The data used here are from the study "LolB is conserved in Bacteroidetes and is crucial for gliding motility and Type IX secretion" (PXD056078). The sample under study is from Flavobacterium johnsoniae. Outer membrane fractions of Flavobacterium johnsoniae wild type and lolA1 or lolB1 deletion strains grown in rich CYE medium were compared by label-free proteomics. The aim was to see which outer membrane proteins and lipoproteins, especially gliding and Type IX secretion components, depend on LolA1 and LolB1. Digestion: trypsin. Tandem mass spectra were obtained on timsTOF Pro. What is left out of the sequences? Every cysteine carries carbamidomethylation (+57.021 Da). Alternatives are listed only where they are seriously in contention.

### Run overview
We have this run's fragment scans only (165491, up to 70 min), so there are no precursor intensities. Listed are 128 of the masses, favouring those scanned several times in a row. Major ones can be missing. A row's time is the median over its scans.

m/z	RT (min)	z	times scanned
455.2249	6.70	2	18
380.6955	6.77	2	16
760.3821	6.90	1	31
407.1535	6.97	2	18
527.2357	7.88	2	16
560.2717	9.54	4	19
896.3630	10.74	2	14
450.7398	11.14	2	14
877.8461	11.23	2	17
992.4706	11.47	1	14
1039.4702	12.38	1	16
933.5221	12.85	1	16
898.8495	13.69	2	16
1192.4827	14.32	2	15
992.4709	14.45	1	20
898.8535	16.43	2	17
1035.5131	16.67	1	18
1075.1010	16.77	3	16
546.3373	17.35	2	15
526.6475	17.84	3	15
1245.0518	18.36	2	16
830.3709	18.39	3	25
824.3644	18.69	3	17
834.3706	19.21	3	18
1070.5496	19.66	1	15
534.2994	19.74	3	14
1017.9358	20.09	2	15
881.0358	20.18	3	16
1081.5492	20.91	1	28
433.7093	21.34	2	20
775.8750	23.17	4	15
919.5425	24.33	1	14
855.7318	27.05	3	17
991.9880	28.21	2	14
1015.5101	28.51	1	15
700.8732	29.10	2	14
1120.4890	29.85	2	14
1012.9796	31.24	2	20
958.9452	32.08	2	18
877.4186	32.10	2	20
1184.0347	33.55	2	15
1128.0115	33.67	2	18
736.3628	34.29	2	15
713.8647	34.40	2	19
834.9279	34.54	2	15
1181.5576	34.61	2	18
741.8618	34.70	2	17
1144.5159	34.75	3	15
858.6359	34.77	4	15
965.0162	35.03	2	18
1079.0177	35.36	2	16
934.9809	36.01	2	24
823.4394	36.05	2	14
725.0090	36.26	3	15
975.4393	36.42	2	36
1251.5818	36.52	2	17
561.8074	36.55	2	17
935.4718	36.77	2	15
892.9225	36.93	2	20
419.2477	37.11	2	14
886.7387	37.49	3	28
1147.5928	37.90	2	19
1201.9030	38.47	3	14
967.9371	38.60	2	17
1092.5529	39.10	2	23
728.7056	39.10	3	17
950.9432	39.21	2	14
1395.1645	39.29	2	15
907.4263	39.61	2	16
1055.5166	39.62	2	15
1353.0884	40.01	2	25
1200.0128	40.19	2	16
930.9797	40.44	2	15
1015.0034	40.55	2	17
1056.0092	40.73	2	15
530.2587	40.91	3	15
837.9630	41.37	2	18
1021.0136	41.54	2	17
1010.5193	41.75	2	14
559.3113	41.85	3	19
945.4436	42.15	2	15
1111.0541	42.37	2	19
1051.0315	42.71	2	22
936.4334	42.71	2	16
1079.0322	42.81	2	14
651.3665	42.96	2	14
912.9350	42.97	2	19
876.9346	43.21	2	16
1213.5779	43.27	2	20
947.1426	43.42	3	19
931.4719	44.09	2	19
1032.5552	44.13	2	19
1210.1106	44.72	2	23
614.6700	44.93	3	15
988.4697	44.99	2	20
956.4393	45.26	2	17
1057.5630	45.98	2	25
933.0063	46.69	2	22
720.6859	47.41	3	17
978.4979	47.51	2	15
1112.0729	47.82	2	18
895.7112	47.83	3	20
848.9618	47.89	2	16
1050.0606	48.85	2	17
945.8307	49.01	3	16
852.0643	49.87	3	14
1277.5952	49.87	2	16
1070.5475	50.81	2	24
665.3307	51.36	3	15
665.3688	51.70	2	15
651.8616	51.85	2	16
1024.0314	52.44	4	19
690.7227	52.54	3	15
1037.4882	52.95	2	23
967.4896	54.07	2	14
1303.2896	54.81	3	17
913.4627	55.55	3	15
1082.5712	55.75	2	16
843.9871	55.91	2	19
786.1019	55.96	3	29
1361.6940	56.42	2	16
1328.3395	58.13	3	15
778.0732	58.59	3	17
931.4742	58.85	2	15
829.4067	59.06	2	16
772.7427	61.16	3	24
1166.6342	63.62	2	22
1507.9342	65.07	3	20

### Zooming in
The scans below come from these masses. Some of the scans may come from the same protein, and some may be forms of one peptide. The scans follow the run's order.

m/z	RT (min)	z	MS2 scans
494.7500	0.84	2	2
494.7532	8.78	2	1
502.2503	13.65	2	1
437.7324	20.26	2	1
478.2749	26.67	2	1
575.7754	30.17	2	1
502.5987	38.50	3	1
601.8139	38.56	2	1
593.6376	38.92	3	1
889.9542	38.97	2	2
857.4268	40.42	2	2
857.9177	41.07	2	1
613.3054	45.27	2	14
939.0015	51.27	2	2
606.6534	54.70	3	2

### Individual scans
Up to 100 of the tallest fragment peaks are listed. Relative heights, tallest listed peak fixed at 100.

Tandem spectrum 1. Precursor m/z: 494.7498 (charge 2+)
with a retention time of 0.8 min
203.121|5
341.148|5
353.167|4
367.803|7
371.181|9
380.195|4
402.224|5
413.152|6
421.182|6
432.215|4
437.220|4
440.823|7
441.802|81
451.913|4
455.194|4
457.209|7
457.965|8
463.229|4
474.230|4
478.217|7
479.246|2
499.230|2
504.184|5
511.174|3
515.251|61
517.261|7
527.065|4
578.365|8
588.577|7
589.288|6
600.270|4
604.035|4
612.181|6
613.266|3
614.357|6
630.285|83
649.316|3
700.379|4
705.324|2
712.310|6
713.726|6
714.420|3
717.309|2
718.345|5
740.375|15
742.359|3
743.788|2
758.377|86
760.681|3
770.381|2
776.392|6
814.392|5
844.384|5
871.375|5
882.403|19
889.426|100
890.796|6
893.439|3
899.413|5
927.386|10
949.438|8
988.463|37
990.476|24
Matched peaks: 515.25 y4; 630.29 y5; 758.38 y6; 889.43 y7; 474.23 b4; 814.39 b7; 613.27 y5-NH3; 740.38 y6-H2O; 371.18 y6-NH3²⁺; 457.21 b4-NH3; 203.12 a2; 341.15 int(NPE)
Top hit: VMKDNPER (very strong, 99%)
Source protein: Methionine--tRNA ligase (metG, A5FLM7)

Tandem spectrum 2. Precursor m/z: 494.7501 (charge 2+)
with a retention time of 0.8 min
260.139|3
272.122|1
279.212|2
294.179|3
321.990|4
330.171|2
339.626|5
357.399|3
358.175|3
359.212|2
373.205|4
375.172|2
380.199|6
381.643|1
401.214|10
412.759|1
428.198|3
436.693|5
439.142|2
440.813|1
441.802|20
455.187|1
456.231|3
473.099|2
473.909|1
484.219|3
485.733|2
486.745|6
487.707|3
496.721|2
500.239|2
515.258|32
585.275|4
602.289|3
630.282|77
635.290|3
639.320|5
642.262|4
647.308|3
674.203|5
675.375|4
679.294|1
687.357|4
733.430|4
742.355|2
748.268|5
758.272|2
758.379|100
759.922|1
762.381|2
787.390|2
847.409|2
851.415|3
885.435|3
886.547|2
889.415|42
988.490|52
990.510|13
Same precursor as scan 1 and at about the same time. The peaks in common include that scan's y4, y5, y6 and y7.
Matched peaks: 401.21 y3; 515.26 y4; 630.28 y5; 758.38 y6; 889.42 y7; 359.21 b3; 436.69 y7-NH3²⁺; 456.23 b4-H2O; 988.49 parent; 358.18 int(KDN); 375.17 int(MKD)
Top hit: VMKDNPER (very strong, 99%)
Source protein: Methionine--tRNA ligase (metG, A5FLM7)

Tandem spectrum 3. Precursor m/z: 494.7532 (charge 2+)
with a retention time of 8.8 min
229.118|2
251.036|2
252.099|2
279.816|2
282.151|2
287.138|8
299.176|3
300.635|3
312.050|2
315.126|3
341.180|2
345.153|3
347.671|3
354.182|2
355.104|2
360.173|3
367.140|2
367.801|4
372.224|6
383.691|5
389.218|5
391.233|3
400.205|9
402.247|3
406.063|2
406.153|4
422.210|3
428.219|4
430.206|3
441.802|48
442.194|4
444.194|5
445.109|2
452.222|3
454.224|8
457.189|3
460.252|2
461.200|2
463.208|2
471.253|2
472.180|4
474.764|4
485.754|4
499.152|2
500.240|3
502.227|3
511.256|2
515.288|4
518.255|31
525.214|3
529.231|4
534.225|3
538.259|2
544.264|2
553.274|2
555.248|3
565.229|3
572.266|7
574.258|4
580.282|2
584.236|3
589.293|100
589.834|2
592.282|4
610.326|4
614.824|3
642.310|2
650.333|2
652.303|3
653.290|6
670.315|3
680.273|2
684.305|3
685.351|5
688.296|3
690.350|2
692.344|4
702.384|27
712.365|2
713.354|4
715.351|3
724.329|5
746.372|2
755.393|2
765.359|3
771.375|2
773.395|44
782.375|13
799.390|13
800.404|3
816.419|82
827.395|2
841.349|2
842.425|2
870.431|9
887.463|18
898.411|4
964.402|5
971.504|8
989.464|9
Matched peaks: 389.22 y3; 518.26 y4; 589.29 y5; 702.38 y6; 816.42 y7; 887.46 y8; 287.14 b3; 471.25 b5; 500.24 y4-H2O; 572.27 y5-NH3; 685.35 y6-NH3; 799.39 y7-NH3; 400.21 y7-NH3²⁺; 870.43 y8-NH3; 454.22 b5-NH3; 485.75 parent-H2O²⁺
Top hit: TANIAENQK (very strong, 99%)
Source protein: Methionine--tRNA ligase (metG, A5FLM7)

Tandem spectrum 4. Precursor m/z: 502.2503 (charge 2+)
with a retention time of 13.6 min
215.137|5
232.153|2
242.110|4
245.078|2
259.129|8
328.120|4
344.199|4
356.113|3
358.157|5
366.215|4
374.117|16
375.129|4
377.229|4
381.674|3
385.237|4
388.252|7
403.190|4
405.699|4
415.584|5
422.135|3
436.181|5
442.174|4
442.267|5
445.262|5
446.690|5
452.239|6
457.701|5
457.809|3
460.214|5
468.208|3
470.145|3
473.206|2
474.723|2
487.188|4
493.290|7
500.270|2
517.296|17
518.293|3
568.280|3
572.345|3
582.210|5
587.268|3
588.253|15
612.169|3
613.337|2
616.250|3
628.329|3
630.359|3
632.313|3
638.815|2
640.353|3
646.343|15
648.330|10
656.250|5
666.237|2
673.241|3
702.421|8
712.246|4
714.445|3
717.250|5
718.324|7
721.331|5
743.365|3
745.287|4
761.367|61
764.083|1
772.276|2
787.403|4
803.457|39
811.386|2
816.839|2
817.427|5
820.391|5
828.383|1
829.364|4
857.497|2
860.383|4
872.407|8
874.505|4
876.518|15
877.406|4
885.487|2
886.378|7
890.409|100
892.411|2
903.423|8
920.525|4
Matched peaks: 388.25 y3; 517.30 y4; 646.34 y5; 761.37 y6; 890.41 y7; 358.16 b3; 616.25 b5; 500.27 y4-NH3; 628.33 y5-H2O; 743.37 y6-H2O; 872.41 y7-H2O; 215.14 a2; 588.25 a5; 374.12 int(EDE)
Top hit: IEDEEIQK (very strong, 99%)
Source protein: Methionine--tRNA ligase (metG, A5FLM7)

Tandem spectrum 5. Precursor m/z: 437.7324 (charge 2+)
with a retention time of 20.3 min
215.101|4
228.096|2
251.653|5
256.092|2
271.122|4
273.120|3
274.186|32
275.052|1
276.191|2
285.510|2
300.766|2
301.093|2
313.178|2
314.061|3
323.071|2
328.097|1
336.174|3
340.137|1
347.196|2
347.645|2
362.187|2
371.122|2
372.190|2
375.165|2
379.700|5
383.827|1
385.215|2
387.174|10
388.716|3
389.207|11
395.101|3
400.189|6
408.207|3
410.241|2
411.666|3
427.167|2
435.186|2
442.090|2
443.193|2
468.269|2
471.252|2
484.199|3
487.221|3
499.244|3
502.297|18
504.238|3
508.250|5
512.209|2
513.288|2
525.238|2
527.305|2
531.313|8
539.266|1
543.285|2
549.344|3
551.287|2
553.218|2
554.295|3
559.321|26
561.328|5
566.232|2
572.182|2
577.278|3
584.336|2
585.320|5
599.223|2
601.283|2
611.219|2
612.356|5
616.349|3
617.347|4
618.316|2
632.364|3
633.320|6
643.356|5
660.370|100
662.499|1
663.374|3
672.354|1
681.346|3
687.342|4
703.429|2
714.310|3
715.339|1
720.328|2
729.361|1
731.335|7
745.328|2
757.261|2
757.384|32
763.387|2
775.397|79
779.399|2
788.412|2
Matched peaks: 274.19 y2; 389.21 y3; 502.30 y4; 251.65 y4²⁺; 559.32 y5; 660.37 y6; 775.40 y7; 215.10 b2; 601.28 b6; 372.19 y3-NH3; 757.38 y7-H2O
Top hit: VDTGIDVR (very strong, 99%)
Source protein: Methionine--tRNA ligase (metG, A5FLM7)

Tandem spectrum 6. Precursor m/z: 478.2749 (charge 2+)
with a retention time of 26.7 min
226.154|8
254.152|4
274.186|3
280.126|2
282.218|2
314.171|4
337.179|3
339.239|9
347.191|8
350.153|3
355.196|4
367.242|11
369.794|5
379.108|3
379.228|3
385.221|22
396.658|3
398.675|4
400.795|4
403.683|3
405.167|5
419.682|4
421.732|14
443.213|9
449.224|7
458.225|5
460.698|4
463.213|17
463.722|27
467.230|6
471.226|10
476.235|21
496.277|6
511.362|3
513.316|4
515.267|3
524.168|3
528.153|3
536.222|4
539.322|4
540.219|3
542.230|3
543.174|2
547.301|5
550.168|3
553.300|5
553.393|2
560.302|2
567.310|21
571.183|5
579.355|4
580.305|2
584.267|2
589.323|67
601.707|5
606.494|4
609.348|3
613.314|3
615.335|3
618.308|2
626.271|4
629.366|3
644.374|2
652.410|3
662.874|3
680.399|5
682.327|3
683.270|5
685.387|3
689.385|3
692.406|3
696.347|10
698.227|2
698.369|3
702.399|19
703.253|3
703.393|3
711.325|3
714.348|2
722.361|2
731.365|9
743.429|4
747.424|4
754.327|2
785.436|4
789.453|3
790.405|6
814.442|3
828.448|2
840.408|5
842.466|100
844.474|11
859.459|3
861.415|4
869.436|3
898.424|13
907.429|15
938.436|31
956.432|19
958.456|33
Matched peaks: 347.19 y3; 476.24 y4; 589.32 y5; 702.40 y6; 785.44 y7; 842.47 y8; 421.73 y8²⁺; 254.15 b3; 680.40 b7; 458.23 y4-H2O; 685.39 y6-NH3; 226.15 a3; 314.17 int(LEA); 443.21 int(LEAE)
Top hit: IGT[Dehydrated]ILEAEK (strong, 90%)
Source protein: Methionine--tRNA ligase (metG, A5FLM7)

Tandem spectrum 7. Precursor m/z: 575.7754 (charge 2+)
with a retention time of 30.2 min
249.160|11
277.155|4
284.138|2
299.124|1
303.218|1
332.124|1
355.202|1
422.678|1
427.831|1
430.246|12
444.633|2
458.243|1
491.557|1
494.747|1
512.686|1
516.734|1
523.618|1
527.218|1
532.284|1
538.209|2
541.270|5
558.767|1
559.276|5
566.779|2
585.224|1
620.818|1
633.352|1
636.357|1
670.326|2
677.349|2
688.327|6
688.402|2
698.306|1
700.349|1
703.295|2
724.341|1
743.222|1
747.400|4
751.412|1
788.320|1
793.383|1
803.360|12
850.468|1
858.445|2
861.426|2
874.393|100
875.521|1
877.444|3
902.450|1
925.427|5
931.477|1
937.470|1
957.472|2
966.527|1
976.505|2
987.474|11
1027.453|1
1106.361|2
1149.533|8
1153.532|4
Matched peaks: 430.25 y3; 688.33 y5; 803.36 y6; 874.39 y7; 987.47 y8; 277.16 b2; 541.27 y4-H2O; 670.33 y5-H2O; 703.30 b6-H2O; 249.16 a2; 566.78 parent-H2O²⁺; 284.14 int(PW)
Top hit: YLADEEPWK (very strong, 99%)
Source protein: Methionine--tRNA ligase (metG, A5FLM7)

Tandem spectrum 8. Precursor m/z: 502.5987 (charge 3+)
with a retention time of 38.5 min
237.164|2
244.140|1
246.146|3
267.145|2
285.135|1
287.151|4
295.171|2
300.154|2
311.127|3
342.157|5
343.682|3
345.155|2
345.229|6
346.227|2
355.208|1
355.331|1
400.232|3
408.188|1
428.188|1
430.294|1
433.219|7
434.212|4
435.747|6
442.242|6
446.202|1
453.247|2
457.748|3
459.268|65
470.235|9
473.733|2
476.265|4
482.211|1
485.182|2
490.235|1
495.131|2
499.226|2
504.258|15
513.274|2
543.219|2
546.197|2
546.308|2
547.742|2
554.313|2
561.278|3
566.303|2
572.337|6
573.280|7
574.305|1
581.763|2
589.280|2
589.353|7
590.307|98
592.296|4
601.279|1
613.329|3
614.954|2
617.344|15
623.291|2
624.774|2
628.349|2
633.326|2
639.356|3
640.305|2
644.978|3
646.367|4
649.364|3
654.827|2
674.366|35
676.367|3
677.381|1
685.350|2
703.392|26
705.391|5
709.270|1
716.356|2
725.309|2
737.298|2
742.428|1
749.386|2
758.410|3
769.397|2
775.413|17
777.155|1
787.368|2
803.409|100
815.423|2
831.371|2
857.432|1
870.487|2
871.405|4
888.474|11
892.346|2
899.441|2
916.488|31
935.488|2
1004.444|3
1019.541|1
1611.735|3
Matched peaks: 345.23 y3; 459.27 y4; 590.31 y5; 703.39 y6; 433.22 b3; 504.26 b4; 617.34 b5; 674.37 b6; 803.41 b7; 916.49 b8; 442.24 y4-NH3; 573.28 y5-NH3; 343.68 y6-NH3²⁺; 815.42 y7-NH3; 287.15 b2-NH3; 476.27 a4; 646.37 a6; 775.41 a7; 300.15 int(LGE)
Top hit: FREALGELMNVAR (very strong, 99%)
Source protein: Methionine--tRNA ligase (metG, A5FLM7)

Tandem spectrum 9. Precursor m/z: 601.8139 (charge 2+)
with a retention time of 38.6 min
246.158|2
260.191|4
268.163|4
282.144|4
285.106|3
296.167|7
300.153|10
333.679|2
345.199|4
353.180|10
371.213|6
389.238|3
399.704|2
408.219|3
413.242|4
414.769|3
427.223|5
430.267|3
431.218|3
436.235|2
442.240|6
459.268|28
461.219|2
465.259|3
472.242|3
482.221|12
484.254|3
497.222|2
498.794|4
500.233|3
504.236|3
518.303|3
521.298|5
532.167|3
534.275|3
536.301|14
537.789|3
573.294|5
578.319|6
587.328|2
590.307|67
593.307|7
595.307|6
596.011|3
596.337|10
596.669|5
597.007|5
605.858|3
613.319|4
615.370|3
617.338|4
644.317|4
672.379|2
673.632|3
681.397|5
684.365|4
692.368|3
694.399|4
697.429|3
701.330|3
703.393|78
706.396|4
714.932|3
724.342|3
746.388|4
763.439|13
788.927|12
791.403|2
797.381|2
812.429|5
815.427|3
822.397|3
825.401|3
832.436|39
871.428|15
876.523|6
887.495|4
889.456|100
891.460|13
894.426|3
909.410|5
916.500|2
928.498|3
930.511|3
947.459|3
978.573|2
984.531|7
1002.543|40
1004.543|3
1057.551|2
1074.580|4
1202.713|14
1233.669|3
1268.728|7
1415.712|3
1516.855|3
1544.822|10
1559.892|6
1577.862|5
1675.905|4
Relative to scan 8, this peptide measures about 303.16 Da lighter. Shared peaks include scan 8's y4, y5 and y6. Shifted by that mass: that scan's b8 to 613.32 (b6 here).
Matched peaks: 246.16 y2; 459.27 y4; 590.31 y5; 703.39 y6; 832.44 y7; 889.46 y8; 1002.54 y9; 500.23 b5; 613.32 b6; 442.24 y4-NH3; 984.53 y9-H2O; 353.18 b4-H2O; 482.22 b5-H2O; 595.31 b6-H2O; 472.24 a5; 593.31 parent-NH3²⁺; 282.14 int(LGE-H2O); 300.15 int(LGE); 413.24 int(LGEL)
Top hit: EALGELMNVAR (very strong, 99%)
Source protein: Methionine--tRNA ligase (metG, A5FLM7)
Likely interfering peptide: KVTDKEVQINIFEIK, 3+, precursor 602.01. Ions: 389.24 y3; 763.44 y6; 876.52 y7; 1268.73 b11

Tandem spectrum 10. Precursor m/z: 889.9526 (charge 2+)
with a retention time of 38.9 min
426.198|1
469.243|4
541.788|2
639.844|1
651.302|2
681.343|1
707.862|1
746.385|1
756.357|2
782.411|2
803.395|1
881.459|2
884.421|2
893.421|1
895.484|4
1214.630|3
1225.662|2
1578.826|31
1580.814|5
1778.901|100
Matched peaks: 756.36 y6; 884.42 y7; 1578.83 y13; 426.20 b4; 782.41 b7; 895.48 b8; 651.30 b6-H2O; 1778.90 parent; 469.24 int(PQKD)
Top hit: AEPQKDLIQFEDFAK (strong, 90%)
Source protein: Methionine--tRNA ligase (metG, A5FLM7)

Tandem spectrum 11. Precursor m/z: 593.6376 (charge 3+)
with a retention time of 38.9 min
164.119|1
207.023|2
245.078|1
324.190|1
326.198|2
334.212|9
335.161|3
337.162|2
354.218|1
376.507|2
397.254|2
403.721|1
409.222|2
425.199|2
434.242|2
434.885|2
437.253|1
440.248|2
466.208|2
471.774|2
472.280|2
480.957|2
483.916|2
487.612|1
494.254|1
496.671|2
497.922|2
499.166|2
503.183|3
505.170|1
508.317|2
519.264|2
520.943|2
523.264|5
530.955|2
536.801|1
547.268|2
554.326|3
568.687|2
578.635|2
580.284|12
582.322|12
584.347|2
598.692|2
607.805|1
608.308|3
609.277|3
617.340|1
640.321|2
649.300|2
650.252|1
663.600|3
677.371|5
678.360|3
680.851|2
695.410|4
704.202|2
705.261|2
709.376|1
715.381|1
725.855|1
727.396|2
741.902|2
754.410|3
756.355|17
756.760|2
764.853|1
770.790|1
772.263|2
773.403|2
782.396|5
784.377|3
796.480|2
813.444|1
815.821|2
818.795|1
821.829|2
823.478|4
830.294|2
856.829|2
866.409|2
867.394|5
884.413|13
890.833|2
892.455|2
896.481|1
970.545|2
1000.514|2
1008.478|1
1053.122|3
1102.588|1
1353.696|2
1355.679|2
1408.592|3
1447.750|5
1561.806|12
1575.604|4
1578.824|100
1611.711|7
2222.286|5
Same neutral mass as scan 10, at another charge and at about the same time. The peaks in common include that scan's b7, y6, y7 and y13.
Matched peaks: 609.28 y5; 756.36 y6; 884.41 y7; 1353.70 y11; 1578.82 y13; 335.16 b6²⁺; 782.40 b7; 866.41 y7-H2O; 867.39 y7-NH3; 547.27 y9-NH3²⁺; 1561.81 y13-NH3; 754.41 a7; 582.32 int(PQKDL)
Top hit: AEPQKDLIQFEDFAK (very strong, 99%)
Source protein: Methionine--tRNA ligase (metG, A5FLM7)

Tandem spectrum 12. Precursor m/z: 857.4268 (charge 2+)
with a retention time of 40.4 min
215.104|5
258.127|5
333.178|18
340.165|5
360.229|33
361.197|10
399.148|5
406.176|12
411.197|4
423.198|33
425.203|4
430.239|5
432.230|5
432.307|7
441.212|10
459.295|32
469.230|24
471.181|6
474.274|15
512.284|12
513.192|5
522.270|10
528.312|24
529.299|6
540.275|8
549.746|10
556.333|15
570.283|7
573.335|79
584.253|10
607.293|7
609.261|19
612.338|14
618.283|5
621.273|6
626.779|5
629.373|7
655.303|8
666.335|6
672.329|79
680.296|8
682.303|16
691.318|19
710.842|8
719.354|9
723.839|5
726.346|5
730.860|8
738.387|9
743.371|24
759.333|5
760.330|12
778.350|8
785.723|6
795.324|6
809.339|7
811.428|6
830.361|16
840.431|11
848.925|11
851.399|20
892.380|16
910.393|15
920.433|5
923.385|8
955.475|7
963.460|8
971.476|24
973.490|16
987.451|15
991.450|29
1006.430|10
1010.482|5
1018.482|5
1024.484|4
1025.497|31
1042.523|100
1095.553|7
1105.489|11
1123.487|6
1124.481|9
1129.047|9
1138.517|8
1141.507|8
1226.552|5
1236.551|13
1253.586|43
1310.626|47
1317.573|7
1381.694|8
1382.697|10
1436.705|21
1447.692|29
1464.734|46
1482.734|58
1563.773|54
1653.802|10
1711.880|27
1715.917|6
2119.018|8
Matched peaks: 333.18 y3; 672.33 y7; 743.37 y8; 1141.51 y12; 360.23 b3; 459.30 b4; 573.34 b5; 971.48 b9; 1042.52 b10; 1310.63 b13; 1381.69 b14; 1482.73 b15; 215.10 y2-NH3; 655.30 y7-NH3; 726.35 y8-NH3; 1123.49 y12-H2O; 1124.48 y12-NH3; 1025.50 b10-NH3; 1464.73 b15-H2O; 1563.77 b16-H2O; 848.93 parent-NH3²⁺; 399.15 int(PDAD); 441.21 int(PNGAT); 540.28 int(PNGATV); 1382.70 b14 13C
Top hit: LVFVNPDADAPNGATVN (very strong, 99%)
Source protein: Methionine--tRNA ligase (metG, A5FLM7)

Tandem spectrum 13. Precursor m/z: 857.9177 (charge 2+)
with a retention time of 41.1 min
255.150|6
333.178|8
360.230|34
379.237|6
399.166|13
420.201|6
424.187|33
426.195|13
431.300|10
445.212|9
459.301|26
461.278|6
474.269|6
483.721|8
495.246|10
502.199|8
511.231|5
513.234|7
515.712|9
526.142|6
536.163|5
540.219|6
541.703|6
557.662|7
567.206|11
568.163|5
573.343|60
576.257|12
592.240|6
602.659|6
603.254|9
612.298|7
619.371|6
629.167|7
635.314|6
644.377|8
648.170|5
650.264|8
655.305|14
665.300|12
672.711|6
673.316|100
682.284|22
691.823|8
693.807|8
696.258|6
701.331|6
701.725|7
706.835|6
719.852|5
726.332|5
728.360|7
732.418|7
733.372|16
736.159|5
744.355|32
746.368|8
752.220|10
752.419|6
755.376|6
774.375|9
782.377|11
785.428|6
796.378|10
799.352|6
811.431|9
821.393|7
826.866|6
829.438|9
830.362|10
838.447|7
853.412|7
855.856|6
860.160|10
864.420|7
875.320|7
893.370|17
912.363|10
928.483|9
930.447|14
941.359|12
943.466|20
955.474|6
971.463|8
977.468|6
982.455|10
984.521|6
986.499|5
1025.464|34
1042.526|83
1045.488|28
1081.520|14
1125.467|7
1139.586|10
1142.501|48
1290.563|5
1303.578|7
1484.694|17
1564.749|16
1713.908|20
Relative to scan 12, this peptide measures about 0.98 Da heavier. The peaks in common include that scan's b3, b4, b5, b10 and y3. Shifted by that mass: that scan's y7 to 673.32, y8 to 744.36, y12 to 1142.50.
Matched peaks: 333.18 y3; 673.32 y7; 744.36 y8; 1142.50 y12; 360.23 b3; 459.30 b4; 573.34 b5; 785.43 b7; 1042.53 b10; 1139.59 b11; 655.31 y7-H2O; 1125.47 y12-NH3; 838.45 b8-H2O
Top hit: LVFVNPDADAPN[Deamidated]GATVN (strong, 90%)
Source protein: Methionine--tRNA ligase (metG, A5FLM7)

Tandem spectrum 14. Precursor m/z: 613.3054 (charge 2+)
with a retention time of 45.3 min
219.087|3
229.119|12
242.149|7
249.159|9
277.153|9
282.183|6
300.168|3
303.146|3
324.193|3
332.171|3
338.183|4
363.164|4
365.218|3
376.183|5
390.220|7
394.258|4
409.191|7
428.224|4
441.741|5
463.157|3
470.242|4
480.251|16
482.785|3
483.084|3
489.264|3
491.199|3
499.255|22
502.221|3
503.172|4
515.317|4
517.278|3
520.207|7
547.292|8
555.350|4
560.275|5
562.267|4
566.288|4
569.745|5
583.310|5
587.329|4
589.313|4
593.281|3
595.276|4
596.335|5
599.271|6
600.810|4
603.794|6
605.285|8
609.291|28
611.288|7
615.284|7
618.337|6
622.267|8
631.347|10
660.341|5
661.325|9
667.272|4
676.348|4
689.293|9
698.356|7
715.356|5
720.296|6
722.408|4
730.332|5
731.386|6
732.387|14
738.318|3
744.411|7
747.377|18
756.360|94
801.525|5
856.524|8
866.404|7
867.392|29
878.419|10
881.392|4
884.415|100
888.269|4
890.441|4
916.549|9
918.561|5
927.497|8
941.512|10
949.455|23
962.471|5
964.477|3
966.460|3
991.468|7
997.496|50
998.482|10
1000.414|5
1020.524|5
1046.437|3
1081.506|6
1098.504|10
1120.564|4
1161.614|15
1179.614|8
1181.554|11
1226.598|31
Compared with scan 10, this peptide measures about 553.29 Da lighter. The peaks in common include scan 10's y6 and y7. Moved by the same mass: scan 10's b7 to 229.12 (b2 here).
Matched peaks: 365.22 y3; 480.25 y4; 609.29 y5; 756.36 y6; 884.42 y7; 997.50 y8; 499.26 y8²⁺; 229.12 b2; 866.40 y7-H2O; 867.39 y7-NH3; 547.29 y9-NH3²⁺; 324.19 b3-H2O; 242.15 int(IQ); 520.21 int(QFED)
Top hit: DLIQFEDFAK (strong, 95%)
Source protein: Methionine--tRNA ligase (metG, A5FLM7)
Likely interfering peptide: YLAM[Oxidation]AAWLDR, 2+, precursor 613.31. Ions: 277.15 b2; 589.31 y4; 731.39 y6; 878.42 y7; 949.46 y8

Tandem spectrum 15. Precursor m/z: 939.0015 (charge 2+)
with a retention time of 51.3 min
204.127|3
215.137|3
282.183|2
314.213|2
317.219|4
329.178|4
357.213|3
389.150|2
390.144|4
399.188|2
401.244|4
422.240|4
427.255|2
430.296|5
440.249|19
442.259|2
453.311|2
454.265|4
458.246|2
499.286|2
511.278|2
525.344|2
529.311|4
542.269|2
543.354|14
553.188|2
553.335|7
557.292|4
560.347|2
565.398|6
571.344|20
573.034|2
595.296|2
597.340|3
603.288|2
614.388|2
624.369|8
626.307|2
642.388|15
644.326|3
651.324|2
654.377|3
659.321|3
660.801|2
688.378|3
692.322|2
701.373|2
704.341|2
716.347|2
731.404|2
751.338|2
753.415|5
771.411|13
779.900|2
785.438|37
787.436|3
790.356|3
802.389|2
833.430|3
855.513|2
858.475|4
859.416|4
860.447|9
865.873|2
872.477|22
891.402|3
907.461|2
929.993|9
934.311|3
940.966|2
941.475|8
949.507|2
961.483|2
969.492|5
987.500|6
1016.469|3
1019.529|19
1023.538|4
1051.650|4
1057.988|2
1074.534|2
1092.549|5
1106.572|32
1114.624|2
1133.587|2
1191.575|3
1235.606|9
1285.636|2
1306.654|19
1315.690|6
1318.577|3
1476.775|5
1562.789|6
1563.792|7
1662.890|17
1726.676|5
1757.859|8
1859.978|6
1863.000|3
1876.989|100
Matched peaks: 317.22 y3; 430.30 y4; 688.38 y6; 785.44 y7; 872.48 y8; 1019.53 y9; 1106.57 y10; 1235.61 y11; 1306.65 y12; 1476.78 y14; 1563.79 y15; 1662.89 y16; 215.14 b2; 314.21 b3; 401.24 b4; 571.34 b6; 642.39 b7; 771.41 b8; 1092.55 b11; 701.37 y13-H2O²⁺; 440.25 b5-H2O; 553.34 b6-H2O; 624.37 b7-H2O; 753.42 b8-H2O; 987.50 b10-H2O; 1074.53 b11-H2O; 614.39 a7; 929.99 parent-H2O²⁺; 1876.99 parent; 357.21 int(IVSG)
Top hit: TIVSGIAESFSPEEIIGK (very strong, 99%)
Source protein: Methionine--tRNA ligase (metG, A5FLM7)

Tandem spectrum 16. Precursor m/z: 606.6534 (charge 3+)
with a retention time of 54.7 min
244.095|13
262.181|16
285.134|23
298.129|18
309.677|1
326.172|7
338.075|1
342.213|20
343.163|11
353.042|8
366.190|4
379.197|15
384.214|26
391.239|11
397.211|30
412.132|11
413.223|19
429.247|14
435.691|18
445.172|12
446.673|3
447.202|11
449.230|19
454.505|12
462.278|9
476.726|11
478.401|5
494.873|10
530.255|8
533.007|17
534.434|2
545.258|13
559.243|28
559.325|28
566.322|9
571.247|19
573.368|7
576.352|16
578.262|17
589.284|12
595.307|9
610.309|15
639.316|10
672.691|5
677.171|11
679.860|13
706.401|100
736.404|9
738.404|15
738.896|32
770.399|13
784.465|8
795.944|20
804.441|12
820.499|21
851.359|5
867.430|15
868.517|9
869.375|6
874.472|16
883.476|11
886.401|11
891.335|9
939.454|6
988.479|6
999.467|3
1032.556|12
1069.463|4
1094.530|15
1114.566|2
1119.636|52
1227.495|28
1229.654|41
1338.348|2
Matched peaks: 391.24 y3; 462.28 y4; 559.33 y5; 706.40 y6; 1229.65 y10; 738.40 y12²⁺; 343.16 b3; 886.40 b7; 999.47 b8; 869.38 b7-NH3; 413.22 int(PAML)
Top hit: DNIVFHCIIFPAMLK (very strong, 99%)
Source protein: Methionine--tRNA ligase (metG, A5FLM7)

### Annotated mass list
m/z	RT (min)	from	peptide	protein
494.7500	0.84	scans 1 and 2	VMKDNPER	metG
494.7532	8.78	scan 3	TANIAENQK	metG
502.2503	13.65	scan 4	IEDEEIQK	metG
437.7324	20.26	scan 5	VDTGIDVR	metG
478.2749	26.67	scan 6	IGT[Dehydrated]ILEAEK	metG
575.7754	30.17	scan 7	YLADEEPWK	metG
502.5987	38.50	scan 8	FREALGELMNVAR	metG
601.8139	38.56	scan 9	EALGELMNVAR	metG
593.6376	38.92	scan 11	AEPQKDLIQFEDFAK	metG
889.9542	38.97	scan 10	AEPQKDLIQFEDFAK	metG
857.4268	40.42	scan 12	LVFVNPDADAPNGATVN	metG
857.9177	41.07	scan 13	LVFVNPDADAPN[Deamidated]GATVN	metG
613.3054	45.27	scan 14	DLIQFEDFAK	metG
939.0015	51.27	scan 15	TIVSGIAESFSPEEIIGK	metG
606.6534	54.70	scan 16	DNIVFHCIIFPAMLK	metG

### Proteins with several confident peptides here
- Scans 1, 2, 3, 4, 5, 6, 7, 8, 9, 10, 11, 12, 13, 14, 15 and 16: 13 peptides of Methionine--tRNA ligase (metG, A5FLM7). These scans cover residues 299-313, 446-458, 463-479, 573-580, 590-613, 618-626, 638-663 and 695-711 of its 711 residues.